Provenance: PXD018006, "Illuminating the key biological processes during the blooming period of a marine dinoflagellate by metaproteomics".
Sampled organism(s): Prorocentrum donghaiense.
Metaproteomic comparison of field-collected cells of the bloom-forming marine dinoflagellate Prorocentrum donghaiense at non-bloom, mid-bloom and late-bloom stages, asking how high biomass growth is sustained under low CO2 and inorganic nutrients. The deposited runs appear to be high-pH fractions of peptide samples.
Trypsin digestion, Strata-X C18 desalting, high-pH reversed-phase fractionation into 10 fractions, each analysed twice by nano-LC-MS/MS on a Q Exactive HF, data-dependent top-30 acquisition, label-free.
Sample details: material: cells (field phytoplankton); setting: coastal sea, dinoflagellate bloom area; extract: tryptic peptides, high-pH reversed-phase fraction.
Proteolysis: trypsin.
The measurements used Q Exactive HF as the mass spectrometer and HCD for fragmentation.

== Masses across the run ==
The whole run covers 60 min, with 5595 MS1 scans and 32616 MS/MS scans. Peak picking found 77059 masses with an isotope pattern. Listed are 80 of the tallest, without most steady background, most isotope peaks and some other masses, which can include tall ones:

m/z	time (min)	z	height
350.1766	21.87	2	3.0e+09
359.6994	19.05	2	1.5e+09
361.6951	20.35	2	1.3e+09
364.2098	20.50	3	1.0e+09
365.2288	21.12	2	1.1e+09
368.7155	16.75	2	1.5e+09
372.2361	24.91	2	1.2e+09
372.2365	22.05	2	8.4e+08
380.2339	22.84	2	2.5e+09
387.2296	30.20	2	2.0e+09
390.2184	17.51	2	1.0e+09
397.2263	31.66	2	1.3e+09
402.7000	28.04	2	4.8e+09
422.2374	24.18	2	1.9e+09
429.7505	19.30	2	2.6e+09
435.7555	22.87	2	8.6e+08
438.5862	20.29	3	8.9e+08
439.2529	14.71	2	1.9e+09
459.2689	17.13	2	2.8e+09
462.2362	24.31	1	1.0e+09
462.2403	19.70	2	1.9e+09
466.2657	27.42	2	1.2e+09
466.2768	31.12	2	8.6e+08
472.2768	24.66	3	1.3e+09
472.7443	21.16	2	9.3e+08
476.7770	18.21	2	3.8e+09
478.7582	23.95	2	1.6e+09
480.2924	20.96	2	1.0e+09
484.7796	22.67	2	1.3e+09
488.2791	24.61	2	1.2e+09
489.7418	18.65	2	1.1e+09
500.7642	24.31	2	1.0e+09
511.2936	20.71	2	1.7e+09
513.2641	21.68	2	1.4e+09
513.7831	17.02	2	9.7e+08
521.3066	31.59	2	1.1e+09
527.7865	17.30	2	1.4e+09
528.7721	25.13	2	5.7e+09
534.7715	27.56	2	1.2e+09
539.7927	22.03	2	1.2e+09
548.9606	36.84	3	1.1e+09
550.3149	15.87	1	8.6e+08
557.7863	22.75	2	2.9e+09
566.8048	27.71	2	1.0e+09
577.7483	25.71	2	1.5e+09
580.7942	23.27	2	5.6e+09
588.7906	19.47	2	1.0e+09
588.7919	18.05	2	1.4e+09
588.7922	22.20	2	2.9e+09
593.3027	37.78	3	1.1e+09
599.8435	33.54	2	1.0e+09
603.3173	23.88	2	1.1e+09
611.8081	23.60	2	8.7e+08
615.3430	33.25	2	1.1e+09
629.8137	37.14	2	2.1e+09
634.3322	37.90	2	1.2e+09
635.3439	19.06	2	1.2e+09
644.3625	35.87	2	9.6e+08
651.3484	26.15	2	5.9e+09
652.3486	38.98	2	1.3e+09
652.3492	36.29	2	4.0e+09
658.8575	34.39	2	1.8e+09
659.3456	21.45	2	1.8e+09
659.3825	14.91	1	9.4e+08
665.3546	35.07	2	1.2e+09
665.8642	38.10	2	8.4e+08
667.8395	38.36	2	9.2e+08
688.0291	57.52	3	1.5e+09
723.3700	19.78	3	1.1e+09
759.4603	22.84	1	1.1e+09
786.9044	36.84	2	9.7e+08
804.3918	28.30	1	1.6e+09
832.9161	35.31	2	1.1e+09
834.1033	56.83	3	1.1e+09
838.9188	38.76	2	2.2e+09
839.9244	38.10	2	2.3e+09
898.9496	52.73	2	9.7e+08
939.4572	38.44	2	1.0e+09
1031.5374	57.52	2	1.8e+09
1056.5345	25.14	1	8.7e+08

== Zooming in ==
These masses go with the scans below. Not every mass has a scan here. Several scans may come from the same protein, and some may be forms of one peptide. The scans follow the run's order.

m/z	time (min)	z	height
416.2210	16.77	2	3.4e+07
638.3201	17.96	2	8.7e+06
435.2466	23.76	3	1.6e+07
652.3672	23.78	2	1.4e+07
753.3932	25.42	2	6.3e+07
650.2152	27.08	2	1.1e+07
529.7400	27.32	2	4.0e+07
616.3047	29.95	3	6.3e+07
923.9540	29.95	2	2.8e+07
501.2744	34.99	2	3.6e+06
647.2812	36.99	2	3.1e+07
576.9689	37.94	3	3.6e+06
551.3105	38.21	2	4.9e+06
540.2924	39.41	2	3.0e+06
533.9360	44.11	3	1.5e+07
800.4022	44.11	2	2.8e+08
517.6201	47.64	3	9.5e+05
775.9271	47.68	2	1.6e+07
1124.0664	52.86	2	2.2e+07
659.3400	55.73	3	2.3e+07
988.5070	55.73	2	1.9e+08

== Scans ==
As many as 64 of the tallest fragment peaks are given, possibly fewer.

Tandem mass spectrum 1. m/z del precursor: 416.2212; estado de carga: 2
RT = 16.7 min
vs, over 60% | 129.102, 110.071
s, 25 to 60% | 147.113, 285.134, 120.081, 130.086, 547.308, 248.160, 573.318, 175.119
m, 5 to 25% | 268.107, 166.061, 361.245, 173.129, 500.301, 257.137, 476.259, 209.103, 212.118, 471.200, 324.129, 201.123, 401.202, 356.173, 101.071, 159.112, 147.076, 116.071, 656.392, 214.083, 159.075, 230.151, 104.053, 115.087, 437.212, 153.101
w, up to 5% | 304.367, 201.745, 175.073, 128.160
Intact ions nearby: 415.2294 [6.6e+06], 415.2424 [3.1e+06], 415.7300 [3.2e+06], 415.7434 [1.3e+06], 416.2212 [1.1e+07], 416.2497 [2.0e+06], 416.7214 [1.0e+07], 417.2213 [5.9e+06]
Interpretation: FHDALTK - low, 60% or none of these - low, 40%
Source protein: Centrosomal protein of 70 kDa (PCOR1329_LOCUS26102, A0ABN9S324, Prorocentrum cordatum), if the peptide is right
Interpreted peaks: {"immonium H": 110.071, "immonium F": 120.081, "y1-H2O+": 129.102, "y1-NH3+": 130.086, "y1+": 147.113, "y2-H2O+": 230.151, "y2+": 248.160, "a2+": 257.137, "b2+": 285.134, "int(HDA)": 324.129, "y3+": 361.245, "int(DALT)": 401.202, "int(HDAL)": 437.212, "b4+": 471.200, "y5+": 547.308}

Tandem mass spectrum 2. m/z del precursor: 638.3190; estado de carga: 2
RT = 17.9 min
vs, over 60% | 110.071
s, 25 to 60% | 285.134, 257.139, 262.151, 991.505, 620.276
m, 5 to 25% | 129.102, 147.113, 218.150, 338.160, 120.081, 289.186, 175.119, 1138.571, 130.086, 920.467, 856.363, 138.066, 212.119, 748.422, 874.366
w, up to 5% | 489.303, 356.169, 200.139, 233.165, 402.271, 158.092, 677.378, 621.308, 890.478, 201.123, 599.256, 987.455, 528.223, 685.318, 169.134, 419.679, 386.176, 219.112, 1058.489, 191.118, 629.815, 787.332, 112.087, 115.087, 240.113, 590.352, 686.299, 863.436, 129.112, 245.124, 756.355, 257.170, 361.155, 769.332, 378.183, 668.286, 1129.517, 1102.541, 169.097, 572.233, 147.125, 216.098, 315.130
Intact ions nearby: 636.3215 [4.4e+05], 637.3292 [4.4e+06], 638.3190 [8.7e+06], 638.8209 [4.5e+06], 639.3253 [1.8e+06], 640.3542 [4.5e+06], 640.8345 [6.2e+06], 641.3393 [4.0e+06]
Interpretation: none found

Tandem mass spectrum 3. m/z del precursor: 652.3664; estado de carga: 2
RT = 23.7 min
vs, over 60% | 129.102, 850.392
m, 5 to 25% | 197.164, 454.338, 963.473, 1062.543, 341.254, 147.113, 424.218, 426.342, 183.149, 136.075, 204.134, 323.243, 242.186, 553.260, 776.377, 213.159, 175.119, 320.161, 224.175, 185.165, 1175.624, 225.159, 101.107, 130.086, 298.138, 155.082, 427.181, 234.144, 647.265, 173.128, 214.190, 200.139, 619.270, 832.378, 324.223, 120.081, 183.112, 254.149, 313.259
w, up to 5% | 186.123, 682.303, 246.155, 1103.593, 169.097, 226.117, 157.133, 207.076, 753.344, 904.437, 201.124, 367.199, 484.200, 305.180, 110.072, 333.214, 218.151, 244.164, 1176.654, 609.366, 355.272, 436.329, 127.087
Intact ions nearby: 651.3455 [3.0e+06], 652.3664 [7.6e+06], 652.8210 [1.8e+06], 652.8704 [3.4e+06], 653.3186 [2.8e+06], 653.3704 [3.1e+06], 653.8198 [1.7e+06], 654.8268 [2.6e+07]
Interpretation: KLVIPAEEGYGK - very high, 99%
Source protein: peptidylprolyl isomerase (PCOR1329_LOCUS13502, A0ABN9QRH8, Prorocentrum cordatum)
Interpreted peaks: {"a1+": 101.107, "y1-H2O+": 129.102, "y1-NH3+": 130.086, "immonium Y": 136.075, "y1+": 147.113, "int(PA)": 169.097, "int(LV-CO)": 185.165, "y2-H2O+": 186.123, "y2+": 204.134, "int(LV)": 213.159, "a2+": 214.190, "b2-H2O+": 224.175, "b2-NH3+": 225.159, "b2+": 242.186, "int(PAE)": 298.138, "a3+": 313.259, "b3-H2O+": 323.243, "b3+": 341.254, "y3+": 367.199, "y4+": 424.218, "a4+": 426.342, "int(PAEE)": 427.181, "b4-H2O+": 436.329, "b4+": 454.338, "int(PAEEG)": 484.200, "y5+": 553.260, "int(PAEEGY)": 647.265, "y6+": 682.303, "y7+": 753.344, "y8-H2O+": 832.378, "y8+": 850.392, "y9+": 963.473, "y10+": 1062.543, "y11+": 1175.624}

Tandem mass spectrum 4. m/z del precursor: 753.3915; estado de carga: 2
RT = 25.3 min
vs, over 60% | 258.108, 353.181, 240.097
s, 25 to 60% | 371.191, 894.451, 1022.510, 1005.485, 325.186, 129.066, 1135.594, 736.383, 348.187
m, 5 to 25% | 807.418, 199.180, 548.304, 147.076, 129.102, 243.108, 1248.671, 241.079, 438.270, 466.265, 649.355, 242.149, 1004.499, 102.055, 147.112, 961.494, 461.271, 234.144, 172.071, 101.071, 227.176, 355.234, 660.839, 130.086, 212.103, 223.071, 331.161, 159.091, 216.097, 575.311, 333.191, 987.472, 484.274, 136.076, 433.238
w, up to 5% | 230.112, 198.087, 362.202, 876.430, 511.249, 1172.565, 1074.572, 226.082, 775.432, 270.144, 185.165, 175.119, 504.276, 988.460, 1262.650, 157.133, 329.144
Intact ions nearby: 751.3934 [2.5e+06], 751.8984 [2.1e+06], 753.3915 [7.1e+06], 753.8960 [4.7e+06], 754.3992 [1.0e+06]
Interpretation: EQLIQSASTSLNSK - very high, 99%
Source protein: Uncharacterized protein (PCOR1329_LOCUS25815, A0ABN9S3Q2, Prorocentrum cordatum)
Interpreted peaks: {"immonium Q": 101.071, "a1+": 102.055, "y1-H2O+": 129.102, "y1-NH3+": 130.086, "y1+": 147.112, "int(QS-H2O)": 198.087, "int(LI-CO)": 199.180, "int(QS)": 216.097, "int(LI)": 227.176, "a2+": 230.112, "y2+": 234.144, "b2-H2O+": 240.097, "b2-NH3+": 241.079, "int(QL)": 242.149, "b2+": 258.108, "y3-NH3+": 331.161, "y3+": 348.187, "b3-H2O+": 353.181, "int(QLI)": 355.234, "b3+": 371.191, "y4+": 461.271, "b4-H2O+": 466.265, "b4+": 484.274, "y5+": 548.304, "y6+": 649.355, "y7+": 736.383, "y8+": 807.418, "y9+": 894.451, "y10-H2O+": 1004.499, "y10-NH3+": 1005.485, "y10+": 1022.510, "y11+": 1135.594, "y12+": 1248.671}

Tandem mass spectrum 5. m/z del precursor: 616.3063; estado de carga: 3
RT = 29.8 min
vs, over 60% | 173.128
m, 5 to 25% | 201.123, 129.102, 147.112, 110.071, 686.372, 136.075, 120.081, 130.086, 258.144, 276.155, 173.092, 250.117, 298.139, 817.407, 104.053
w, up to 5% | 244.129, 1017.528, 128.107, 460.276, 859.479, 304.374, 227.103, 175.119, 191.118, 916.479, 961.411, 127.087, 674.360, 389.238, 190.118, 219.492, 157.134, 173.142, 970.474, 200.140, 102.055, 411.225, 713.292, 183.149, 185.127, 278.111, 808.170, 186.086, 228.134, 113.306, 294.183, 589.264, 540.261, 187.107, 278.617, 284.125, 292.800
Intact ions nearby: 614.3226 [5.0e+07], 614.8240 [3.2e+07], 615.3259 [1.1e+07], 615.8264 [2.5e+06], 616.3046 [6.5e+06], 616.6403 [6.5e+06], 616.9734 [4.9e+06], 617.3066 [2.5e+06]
Interpretation: SLNYTNHTVMPEALEK - very high, 99%
Source protein: Alpha-1,4 glucan phosphorylase (PCOR1329_LOCUS20764, A0ABN9RHF7, Prorocentrum cordatum)
Interpreted peaks: {"immonium E": 102.055, "immonium M": 104.053, "immonium H": 110.071, "y1-H2O+": 129.102, "y1-NH3+": 130.086, "immonium Y": 136.075, "y1+": 147.112, "int(AL-CO)": 157.134, "a2+": 173.128, "int(AL)": 185.127, "int(LN-CO)": 200.140, "b2+": 201.123, "int(PE)": 227.103, "int(LN)": 228.134, "int(NY-CO)": 250.117, "y2-H2O+": 258.144, "y2+": 276.155, "int(NY)": 278.111, "b3-NH3+": 298.139, "y3+": 389.238, "int(PEAL)": 411.225, "y4+": 460.276, "y6+": 686.372, "y7+": 817.407, "y8+": 916.479, "y9+": 1017.528}

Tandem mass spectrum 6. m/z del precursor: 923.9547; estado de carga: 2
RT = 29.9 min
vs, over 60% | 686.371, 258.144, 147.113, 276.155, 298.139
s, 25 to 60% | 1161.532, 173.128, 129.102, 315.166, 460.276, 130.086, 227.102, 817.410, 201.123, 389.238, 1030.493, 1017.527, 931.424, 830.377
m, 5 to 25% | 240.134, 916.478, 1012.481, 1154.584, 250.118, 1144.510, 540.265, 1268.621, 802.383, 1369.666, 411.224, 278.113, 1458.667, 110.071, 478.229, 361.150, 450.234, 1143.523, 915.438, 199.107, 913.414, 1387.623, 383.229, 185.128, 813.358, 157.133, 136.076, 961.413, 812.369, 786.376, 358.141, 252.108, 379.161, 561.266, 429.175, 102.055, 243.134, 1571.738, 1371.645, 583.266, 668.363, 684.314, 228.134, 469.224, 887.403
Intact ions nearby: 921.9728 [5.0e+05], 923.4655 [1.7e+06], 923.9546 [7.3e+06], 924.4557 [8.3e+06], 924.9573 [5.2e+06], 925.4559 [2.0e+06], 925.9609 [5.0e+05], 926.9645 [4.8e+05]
The same neutral mass as scan 5, in a different charge state and at about the same time. The peaks in common include that scan's y1+, y2+, y3+, y4+, y6+, y7+, y8+ and y9+.
Interpretation: SLNYTNHTVMPEALEK - very high, 99%
Source protein: Alpha-1,4 glucan phosphorylase (PCOR1329_LOCUS20764, A0ABN9RHF7, Prorocentrum cordatum)
Interpreted peaks: {"immonium E": 102.055, "immonium H": 110.071, "y1-H2O+": 129.102, "y1-NH3+": 130.086, "immonium Y": 136.076, "y1+": 147.113, "int(AL-CO)": 157.133, "a2+": 173.128, "int(AL)": 185.128, "int(PE-CO)": 199.107, "b2+": 201.123, "int(PE)": 227.102, "int(LN)": 228.134, "int(LE)": 243.134, "int(NY-CO)": 250.118, "int(NH)": 252.108, "y2-H2O+": 258.144, "y2+": 276.155, "int(NY)": 278.113, "b3-NH3+": 298.139, "b3+": 315.166, "int(MPE)": 358.141, "int(NYT-H2O)": 361.150, "int(NYT)": 379.161, "y3+": 389.238, "int(PEAL)": 411.224, "y8-NH3++": 450.234, "y4+": 460.276, "int(HTVM)": 469.224, "b4+": 478.229, "int(PEALE)": 540.265, "b5-H2O+": 561.266, "y6-H2O+": 668.363, "y6+": 686.371, "b14++": 786.376, "a7+": 802.383, "b7-H2O+": 812.369, "b7-NH3+": 813.358, "y7+": 817.410, "b7+": 830.377, "b8-H2O+": 913.414, "p-NH3++": 915.438, "y8+": 916.478, "b8+": 931.424, "b9-H2O+": 1012.481, "y9+": 1017.527, "b9+": 1030.493, "b10-H2O+": 1143.523, "b10-NH3+": 1144.510, "y10+": 1154.584, "b10+": 1161.532, "y11+": 1268.621, "y12+": 1369.666, "b12+": 1387.623, "b13+": 1458.667, "b14+": 1571.738}

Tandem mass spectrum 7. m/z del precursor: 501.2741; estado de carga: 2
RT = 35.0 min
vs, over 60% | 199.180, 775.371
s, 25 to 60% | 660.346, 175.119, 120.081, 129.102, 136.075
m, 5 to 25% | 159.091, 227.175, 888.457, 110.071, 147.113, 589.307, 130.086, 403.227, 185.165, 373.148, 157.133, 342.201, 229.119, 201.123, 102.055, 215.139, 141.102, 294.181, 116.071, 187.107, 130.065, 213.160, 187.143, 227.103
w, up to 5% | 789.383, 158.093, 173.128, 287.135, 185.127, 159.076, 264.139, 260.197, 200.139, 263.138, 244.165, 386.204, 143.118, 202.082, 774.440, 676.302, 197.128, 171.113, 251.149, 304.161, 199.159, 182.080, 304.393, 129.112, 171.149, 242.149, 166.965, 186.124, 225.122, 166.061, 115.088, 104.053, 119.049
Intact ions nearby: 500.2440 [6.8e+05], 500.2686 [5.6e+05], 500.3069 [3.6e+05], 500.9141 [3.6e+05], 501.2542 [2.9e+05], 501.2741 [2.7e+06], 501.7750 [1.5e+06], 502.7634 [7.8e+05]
Interpretation: LLDAWVER - very high, 99%
Source protein: N-acetyltransferase domain-containing protein (PCOR1329_LOCUS68551, A0ABN9WQI8, Prorocentrum cordatum)
Interpreted peaks: {"immonium E": 102.055, "immonium R": 129.112, "y1-NH3+": 158.093, "immonium W": 159.091, "y1+": 175.119, "a2+": 199.180, "int(LD-CO)": 201.123, "b2+": 227.175, "int(LD)": 229.119, "y2-NH3+": 287.135, "y2+": 304.161, "b3+": 342.201, "int(DAW)": 373.148, "y3-NH3+": 386.204, "y3+": 403.227, "y4+": 589.307, "y5+": 660.346, "y6+": 775.371, "y7+": 888.457}

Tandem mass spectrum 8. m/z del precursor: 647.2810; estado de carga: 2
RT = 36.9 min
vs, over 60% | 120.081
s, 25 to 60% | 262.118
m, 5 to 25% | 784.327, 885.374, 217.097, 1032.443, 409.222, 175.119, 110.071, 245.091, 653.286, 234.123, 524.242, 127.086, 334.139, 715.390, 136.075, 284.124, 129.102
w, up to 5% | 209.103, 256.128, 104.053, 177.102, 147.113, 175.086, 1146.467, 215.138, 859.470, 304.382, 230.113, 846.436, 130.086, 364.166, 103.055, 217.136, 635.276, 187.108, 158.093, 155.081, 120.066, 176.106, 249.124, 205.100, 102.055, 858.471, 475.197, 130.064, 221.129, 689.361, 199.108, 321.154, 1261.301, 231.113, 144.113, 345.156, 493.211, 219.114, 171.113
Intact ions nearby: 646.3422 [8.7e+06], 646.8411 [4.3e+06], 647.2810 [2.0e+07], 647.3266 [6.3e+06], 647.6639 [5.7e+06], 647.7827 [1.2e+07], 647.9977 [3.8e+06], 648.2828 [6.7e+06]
Interpretation: FNFTMEDAYR - very high, 99%
Source protein: a variant or close relative of Alpha-1,4 glucan phosphorylase (PCOR1329_LOCUS20764, A0ABN9RHF7, Prorocentrum cordatum)
Interpreted peaks: {"immonium E": 102.055, "immonium M": 104.053, "immonium F": 120.081, "immonium Y": 136.075, "y1-NH3+": 158.093, "y1+": 175.119, "int(FT-CO)": 221.129, "int(FT-H2O)": 231.113, "a2+": 234.123, "b2-NH3+": 245.091, "int(FT)": 249.124, "b2+": 262.118, "y2-NH3+": 321.154, "y3+": 409.222, "b4-NH3+": 493.211, "y4+": 524.242, "y5-H2O+": 635.276, "y5+": 653.286, "y6+": 784.327, "y7+": 885.374, "y8+": 1032.443}

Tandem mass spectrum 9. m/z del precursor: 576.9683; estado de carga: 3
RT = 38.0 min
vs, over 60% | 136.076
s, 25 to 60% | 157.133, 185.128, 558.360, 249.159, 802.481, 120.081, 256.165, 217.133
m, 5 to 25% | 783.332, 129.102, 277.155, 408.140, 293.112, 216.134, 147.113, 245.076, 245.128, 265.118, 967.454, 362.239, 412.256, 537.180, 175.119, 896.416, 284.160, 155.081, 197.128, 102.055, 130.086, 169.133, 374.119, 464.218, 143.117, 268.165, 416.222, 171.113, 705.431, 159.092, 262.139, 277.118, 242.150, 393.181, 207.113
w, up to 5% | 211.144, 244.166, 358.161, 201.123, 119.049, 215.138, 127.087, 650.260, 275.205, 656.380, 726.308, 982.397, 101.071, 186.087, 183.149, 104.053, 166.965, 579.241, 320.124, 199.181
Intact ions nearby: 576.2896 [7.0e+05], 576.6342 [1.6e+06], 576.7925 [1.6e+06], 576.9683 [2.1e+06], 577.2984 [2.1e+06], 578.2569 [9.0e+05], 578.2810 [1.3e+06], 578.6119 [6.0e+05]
Interpretation: YLYEDELPFPVSKK selected as M+1 - low, 50% or YLYEDEIPFPVSKK selected as M+1 - low, 50%
Source protein: Uncharacterized protein (PCOR1329_LOCUS24817, A0ABN9RYD5, Prorocentrum cordatum)
Interpreted peaks under the best match: {"immonium E": 102.055, "immonium F": 120.081, "y1-H2O+": 129.102, "y1-NH3+": 130.086, "immonium Y": 136.076, "y1+": 147.113, "a2+": 249.159, "y2+": 275.205, "b2+": 277.155, "int(PVS)": 284.160, "int(DEL)": 358.161, "y3+": 362.239, "int(EDE)": 374.119, "int(YED)": 408.140, "int(PVSK)": 412.256, "int(YEDE)": 537.180, "y5+": 558.360, "int(PFPVSK)": 656.380, "y6+": 705.431, "y7+": 802.481}

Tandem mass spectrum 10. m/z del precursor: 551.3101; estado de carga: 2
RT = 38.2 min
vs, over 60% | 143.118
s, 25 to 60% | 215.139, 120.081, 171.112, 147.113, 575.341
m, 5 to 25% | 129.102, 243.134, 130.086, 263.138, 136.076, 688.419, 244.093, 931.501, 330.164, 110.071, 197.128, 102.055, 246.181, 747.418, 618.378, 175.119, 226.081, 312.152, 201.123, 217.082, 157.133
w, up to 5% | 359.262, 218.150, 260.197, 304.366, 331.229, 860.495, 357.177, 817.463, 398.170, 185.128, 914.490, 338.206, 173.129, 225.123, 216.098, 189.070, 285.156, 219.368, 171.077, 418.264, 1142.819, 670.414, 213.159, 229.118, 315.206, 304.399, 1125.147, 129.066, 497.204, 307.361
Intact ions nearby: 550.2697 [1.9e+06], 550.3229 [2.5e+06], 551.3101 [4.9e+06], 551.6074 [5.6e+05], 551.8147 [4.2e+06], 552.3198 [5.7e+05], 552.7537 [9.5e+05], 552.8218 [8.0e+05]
Interpretation: GLNELSELVK - high, 95%
Source protein: CobN/magnesium chelatase domain-containing protein (PCOR1329_LOCUS32037, A0ABN9SRV9, Prorocentrum cordatum)
Interpreted peaks: {"immonium E": 102.055, "y1-H2O+": 129.102, "y1-NH3+": 130.086, "a2+": 143.118, "y1+": 147.113, "b2+": 171.112, "int(LS-CO)": 173.129, "int(LS)": 201.123, "int(LV)": 213.159, "int(EL-CO)": 215.139, "int(NE-CO)": 216.098, "int(SE)": 217.082, "int(EL-H2O)": 225.123, "int(NE-H2O)": 226.081, "int(EL)": 243.134, "int(NE)": 244.093, "y2+": 246.181, "b3+": 285.156, "int(ELS-H2O)": 312.152, "int(ELS)": 330.164, "int(LNE)": 357.177, "y3+": 359.262, "y5+": 575.341, "y6-H2O+": 670.414, "y6+": 688.419, "y7+": 817.463, "y8-NH3+": 914.490, "y8+": 931.501}

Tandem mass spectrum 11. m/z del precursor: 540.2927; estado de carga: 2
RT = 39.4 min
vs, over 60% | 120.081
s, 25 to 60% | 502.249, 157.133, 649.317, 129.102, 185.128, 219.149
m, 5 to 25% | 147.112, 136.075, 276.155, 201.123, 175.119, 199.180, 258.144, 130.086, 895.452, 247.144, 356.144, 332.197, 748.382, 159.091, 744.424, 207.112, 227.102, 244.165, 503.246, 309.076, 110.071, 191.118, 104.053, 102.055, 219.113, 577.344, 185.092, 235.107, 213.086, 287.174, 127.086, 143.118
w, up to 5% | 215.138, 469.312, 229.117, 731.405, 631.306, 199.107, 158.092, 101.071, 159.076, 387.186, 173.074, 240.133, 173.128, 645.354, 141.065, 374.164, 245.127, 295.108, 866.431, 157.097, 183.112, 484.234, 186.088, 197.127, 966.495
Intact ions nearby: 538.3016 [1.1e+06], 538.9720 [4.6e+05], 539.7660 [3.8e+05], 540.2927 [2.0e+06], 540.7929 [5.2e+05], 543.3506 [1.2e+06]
Interpretation: LAFVFPEEK - very high, 99%
Source protein: Uncharacterized protein (PCOR1329_LOCUS58596, A0ABN9VJD3, Prorocentrum cordatum)
Interpreted peaks: {"immonium E": 102.055, "immonium F": 120.081, "y1-H2O+": 129.102, "y1-NH3+": 130.086, "y1+": 147.112, "a2+": 157.133, "b2+": 185.128, "int(AF-CO)": 191.118, "int(PE-CO)": 199.107, "int(AF)": 219.113, "int(FV-CO)": 219.149, "int(PE)": 227.102, "int(FP)": 245.127, "int(FV)": 247.144, "y2-H2O+": 258.144, "y2+": 276.155, "b3+": 332.197, "int(PEE)": 356.144, "y3-H2O+": 387.186, "y4-H2O+": 484.234, "y4+": 502.249, "y5-H2O+": 631.306, "y5+": 649.317, "y6+": 748.382, "y7+": 895.452, "y8+": 966.495}

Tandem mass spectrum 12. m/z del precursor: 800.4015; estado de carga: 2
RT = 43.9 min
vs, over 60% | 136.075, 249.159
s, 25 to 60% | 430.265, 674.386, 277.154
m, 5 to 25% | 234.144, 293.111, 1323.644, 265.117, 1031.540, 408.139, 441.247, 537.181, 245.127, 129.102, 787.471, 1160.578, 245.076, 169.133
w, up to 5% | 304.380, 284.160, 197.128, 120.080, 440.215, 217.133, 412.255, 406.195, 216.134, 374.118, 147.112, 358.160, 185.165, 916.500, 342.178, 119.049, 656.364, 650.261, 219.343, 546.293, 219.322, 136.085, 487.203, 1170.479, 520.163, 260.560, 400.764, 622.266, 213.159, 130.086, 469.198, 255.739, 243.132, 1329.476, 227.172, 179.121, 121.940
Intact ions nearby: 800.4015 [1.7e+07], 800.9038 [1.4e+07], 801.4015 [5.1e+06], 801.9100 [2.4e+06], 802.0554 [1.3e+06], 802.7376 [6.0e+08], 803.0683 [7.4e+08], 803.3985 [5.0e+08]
Interpretation: YLYEDELPFPVSK - low, 50% or YLYEDEIPFPVSK - low, 50%
Source protein: Uncharacterized protein (PCOR1329_LOCUS24817, A0ABN9RYD5, Prorocentrum cordatum)
Interpreted peaks under the best match: {"immonium F": 120.080, "y1-H2O+": 129.102, "y1-NH3+": 130.086, "immonium Y": 136.075, "y1+": 147.112, "int(PV-CO)": 169.133, "int(PV)": 197.128, "y2-H2O+": 216.134, "int(PF-CO)": 217.133, "y2+": 234.144, "int(EL)": 243.132, "int(ED)": 245.076, "int(PF)": 245.127, "a2+": 249.159, "int(YE-CO)": 265.117, "b2+": 277.154, "int(PVS)": 284.160, "int(YE)": 293.111, "int(PFP)": 342.178, "int(DEL)": 358.160, "int(EDE)": 374.118, "int(LYE)": 406.195, "int(YED)": 408.139, "y4-H2O+": 412.255, "y4+": 430.265, "b3+": 440.215, "int(PFPV)": 441.247, "int(EDEL)": 487.203, "int(YEDE)": 537.181, "y6+": 674.386, "y7+": 787.471, "y9+": 1031.540, "y10+": 1160.578, "y11+": 1323.644}

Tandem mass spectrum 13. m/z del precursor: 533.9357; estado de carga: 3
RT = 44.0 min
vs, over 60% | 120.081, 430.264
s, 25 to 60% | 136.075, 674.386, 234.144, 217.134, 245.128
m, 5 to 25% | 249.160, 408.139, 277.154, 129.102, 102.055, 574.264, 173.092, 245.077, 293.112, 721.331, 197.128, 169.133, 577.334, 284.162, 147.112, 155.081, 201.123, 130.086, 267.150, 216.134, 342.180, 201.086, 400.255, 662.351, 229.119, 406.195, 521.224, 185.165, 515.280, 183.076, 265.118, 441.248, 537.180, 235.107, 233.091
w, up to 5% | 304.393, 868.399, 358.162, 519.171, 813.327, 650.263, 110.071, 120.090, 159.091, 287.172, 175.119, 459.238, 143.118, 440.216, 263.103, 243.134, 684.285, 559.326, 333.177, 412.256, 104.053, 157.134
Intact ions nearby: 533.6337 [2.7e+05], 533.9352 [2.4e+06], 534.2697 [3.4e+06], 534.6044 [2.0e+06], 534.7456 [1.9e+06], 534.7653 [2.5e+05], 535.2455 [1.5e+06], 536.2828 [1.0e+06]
Interpretation: YLYEDELPFPVSK - low, 50% or YLYEDEIPFPVSK - low, 50%
Source protein: Uncharacterized protein (PCOR1329_LOCUS24817, A0ABN9RYD5, Prorocentrum cordatum)
Interpreted peaks under the best match: {"immonium E": 102.055, "immonium F": 120.081, "y1-H2O+": 129.102, "y1-NH3+": 130.086, "immonium Y": 136.075, "y1+": 147.112, "int(PV-CO)": 169.133, "int(PV)": 197.128, "y2-H2O+": 216.134, "int(PF-CO)": 217.134, "y2+": 234.144, "int(EL)": 243.134, "int(ED)": 245.077, "int(PF)": 245.128, "a2+": 249.160, "int(YE-CO)": 265.118, "b2+": 277.154, "int(PVS)": 284.162, "int(YE)": 293.112, "int(PFP)": 342.180, "int(DEL)": 358.162, "int(LYE)": 406.195, "int(YED)": 408.139, "y4-H2O+": 412.256, "y4+": 430.264, "b3+": 440.216, "int(PFPV)": 441.248, "int(LYED)": 521.224, "int(YEDE)": 537.180, "y5-H2O+": 559.326, "y5+": 577.334, "y6+": 674.386, "b5+": 684.285, "b6+": 813.327}

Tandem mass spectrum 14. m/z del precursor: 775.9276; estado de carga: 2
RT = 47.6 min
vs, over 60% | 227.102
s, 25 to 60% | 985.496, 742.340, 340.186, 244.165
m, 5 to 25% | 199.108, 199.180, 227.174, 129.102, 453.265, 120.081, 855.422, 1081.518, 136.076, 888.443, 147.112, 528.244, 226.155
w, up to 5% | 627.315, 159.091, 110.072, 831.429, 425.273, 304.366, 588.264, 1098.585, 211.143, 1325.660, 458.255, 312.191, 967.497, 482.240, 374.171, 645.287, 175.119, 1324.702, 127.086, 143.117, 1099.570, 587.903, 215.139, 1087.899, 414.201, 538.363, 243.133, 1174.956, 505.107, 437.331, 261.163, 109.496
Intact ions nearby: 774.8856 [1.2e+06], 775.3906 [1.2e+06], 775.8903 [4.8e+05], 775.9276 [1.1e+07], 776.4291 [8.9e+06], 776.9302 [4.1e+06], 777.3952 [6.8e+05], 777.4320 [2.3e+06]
Interpretation: ILPELPGPFEVDPK - very high, 99%
Source protein: Uncharacterized protein (PCOR1329_LOCUS24817, A0ABN9RYD5, Prorocentrum cordatum)
Interpreted peaks: {"immonium F": 120.081, "y1-H2O+": 129.102, "y1+": 147.112, "a2+": 199.180, "y2-H2O+": 226.155, "b2+": 227.174, "y2+": 244.165, "int(LPE)": 340.186, "int(PFE)": 374.171, "a4+": 425.273, "b4+": 453.265, "y4+": 458.255, "int(PGPFE)": 528.244, "int(PFEVD)": 588.264, "int(PGPFEV)": 627.315, "y7+": 831.429, "y8+": 888.443, "y9-H2O+": 967.497, "y9+": 985.496, "y10+": 1098.585, "y12+": 1324.702}

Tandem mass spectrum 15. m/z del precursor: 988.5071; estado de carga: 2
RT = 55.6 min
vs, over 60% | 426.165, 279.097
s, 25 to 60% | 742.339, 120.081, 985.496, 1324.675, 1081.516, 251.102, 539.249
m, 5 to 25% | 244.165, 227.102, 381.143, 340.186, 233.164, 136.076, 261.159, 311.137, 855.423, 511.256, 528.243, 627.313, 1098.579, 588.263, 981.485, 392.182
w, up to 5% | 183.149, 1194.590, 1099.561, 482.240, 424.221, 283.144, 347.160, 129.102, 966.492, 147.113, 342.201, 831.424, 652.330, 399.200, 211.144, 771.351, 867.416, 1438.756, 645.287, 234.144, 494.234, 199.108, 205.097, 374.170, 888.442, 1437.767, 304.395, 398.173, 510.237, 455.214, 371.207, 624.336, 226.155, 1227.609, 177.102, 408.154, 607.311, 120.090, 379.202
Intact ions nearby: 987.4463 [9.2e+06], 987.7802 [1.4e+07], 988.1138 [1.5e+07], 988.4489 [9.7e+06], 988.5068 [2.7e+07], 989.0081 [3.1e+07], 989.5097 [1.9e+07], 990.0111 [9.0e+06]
Compared with scan 14, the neutral mass is about 425.16 Da heavier. Shared peaks include that scan's y1+, y2+, y7+, y8+, y9+, y10+ and y12+. Shifted by that mass: scan 14's b2+ to 652.330 (b5+ here).
Interpretation: DYFILPELPGPFEVDPK - very high, 99%
Source protein: Uncharacterized protein (PCOR1329_LOCUS24817, A0ABN9RYD5, Prorocentrum cordatum)
Interpreted peaks: {"immonium F": 120.081, "y1-H2O+": 129.102, "immonium Y": 136.076, "y1+": 147.113, "int(LP-CO)": 183.149, "int(PE-CO)": 199.108, "int(LP)": 211.144, "y2-H2O+": 226.155, "int(PE)": 227.102, "int(FI-CO)": 233.164, "y2+": 244.165, "a2+": 251.102, "int(FI)": 261.159, "b2+": 279.097, "int(YF-CO)": 283.144, "int(YF)": 311.137, "int(LPE)": 340.186, "int(PFE)": 374.170, "a3+": 398.173, "int(PGPF)": 399.200, "b3-H2O+": 408.154, "int(YFI)": 424.221, "b3+": 426.165, "a4+": 511.256, "int(PGPFE)": 528.243, "b4+": 539.249, "int(PFEVD)": 588.263, "a5+": 624.336, "int(PGPFEV)": 627.313, "b5+": 652.330, "y7+": 831.424, "y8+": 888.442, "y9+": 985.496, "y10+": 1098.579, "y12+": 1324.675, "y13+": 1437.767}

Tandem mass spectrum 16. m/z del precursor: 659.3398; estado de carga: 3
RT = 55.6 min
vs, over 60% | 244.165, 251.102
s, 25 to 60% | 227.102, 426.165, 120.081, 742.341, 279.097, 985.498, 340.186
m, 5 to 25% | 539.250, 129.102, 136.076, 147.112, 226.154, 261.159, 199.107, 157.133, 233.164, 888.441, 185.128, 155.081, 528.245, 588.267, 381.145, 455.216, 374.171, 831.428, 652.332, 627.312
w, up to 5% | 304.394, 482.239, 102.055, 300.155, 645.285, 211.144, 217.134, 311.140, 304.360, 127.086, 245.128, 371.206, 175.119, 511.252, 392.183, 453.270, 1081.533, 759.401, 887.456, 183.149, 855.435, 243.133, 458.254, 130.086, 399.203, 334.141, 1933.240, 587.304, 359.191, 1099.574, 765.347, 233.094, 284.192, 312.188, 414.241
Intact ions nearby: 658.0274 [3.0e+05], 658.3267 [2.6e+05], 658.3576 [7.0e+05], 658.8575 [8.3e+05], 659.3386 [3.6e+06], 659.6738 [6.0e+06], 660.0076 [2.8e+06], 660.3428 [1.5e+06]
The same neutral mass as scan 15, at another charge and at about the same time. The peaks in common include scan 15's b3+, b4+, b5+, y1+, y2+, y7+, y8+ and y9+.
Interpretation: DYFILPELPGPFEVDPK - very high, 99%
Source protein: Uncharacterized protein (PCOR1329_LOCUS24817, A0ABN9RYD5, Prorocentrum cordatum)
Interpreted peaks: {"immonium E": 102.055, "immonium F": 120.081, "int(PG-CO)": 127.086, "y1-H2O+": 129.102, "y1-NH3+": 130.086, "immonium Y": 136.076, "y1+": 147.112, "int(PG)": 155.081, "int(LP-CO)": 183.149, "int(PE-CO)": 199.107, "int(LP)": 211.144, "int(PF-CO)": 217.134, "y2-H2O+": 226.154, "int(PE)": 227.102, "int(FI-CO)": 233.164, "int(EL)": 243.133, "y2+": 244.165, "int(PF)": 245.128, "a2+": 251.102, "int(FI)": 261.159, "b2+": 279.097, "int(YF)": 311.140, "int(LPE)": 340.186, "y3+": 359.191, "int(PFE)": 374.171, "int(PGPF)": 399.203, "b3+": 426.165, "int(ILPE)": 453.270, "a4+": 511.252, "int(PGPFE)": 528.245, "b4+": 539.250, "y5+": 587.304, "int(PFEVD)": 588.267, "int(PGPFEV)": 627.312, "b5+": 652.332, "y7+": 831.428, "y8+": 888.441, "y9+": 985.498}

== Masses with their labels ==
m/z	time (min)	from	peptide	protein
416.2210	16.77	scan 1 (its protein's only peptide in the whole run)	FHDALTK (uncertain)	Centrosomal protein of 70 kDa (A0ABN9S324), if the peptide is right (rests on one peptide)
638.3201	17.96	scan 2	unlabelled	-
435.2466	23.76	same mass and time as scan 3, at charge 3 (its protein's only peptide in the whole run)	KLVIPAEEGYGK	peptidylprolyl isomerase (A0ABN9QRH8) (rests on one peptide)
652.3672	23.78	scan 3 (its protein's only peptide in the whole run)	KLVIPAEEGYGK	peptidylprolyl isomerase (A0ABN9QRH8) (rests on one peptide)
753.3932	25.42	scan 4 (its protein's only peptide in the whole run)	EQLIQSASTSLNSK	Uncharacterized protein (A0ABN9S3Q2) (rests on one peptide)
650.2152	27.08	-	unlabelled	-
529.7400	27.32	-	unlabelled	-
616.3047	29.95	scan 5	SLNYTNHTVMPEALEK	Alpha-1,4 glucan phosphorylase (A0ABN9RHF7)
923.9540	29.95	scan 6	SLNYTNHTVMPEALEK	Alpha-1,4 glucan phosphorylase (A0ABN9RHF7)
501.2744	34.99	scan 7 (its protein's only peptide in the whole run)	LLDAWVER	N-acetyltransferase domain-containing protein (A0ABN9WQI8) (rests on one peptide)
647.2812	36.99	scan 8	FNFTMEDAYR	a variant or close relative of Alpha-1,4 glucan phosphorylase (A0ABN9RHF7)
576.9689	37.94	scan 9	YLYEDELPFPVSKK selected as M+1 (I or L uncertain)	Uncharacterized protein (A0ABN9RYD5)
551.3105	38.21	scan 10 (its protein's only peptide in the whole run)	GLNELSELVK	CobN/magnesium chelatase domain-containing protein (A0ABN9SRV9) (rests on one peptide)
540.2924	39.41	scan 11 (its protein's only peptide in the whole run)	LAFVFPEEK	Uncharacterized protein (A0ABN9VJD3) (rests on one peptide)
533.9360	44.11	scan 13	YLYEDELPFPVSK (I or L uncertain)	Uncharacterized protein (A0ABN9RYD5)
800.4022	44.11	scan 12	YLYEDELPFPVSK (I or L uncertain)	Uncharacterized protein (A0ABN9RYD5)
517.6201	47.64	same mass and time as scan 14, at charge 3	ILPELPGPFEVDPK	Uncharacterized protein (A0ABN9RYD5)
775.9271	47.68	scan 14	ILPELPGPFEVDPK	Uncharacterized protein (A0ABN9RYD5)
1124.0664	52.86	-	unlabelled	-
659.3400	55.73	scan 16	DYFILPELPGPFEVDPK	Uncharacterized protein (A0ABN9RYD5)
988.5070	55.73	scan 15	DYFILPELPGPFEVDPK	Uncharacterized protein (A0ABN9RYD5)

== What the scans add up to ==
- Scans 5, 6 and 8: 2 peptides of Alpha-1,4 glucan phosphorylase (PCOR1329_LOCUS20764, A0ABN9RHF7, Prorocentrum cordatum) or of its close relatives.
- Scans 9, 12, 13, 14, 15 and 16: 4 peptides of Uncharacterized protein (PCOR1329_LOCUS24817, A0ABN9RYD5, Prorocentrum cordatum). These scans cover residues 79-95 and 180-193 of its 213 residues.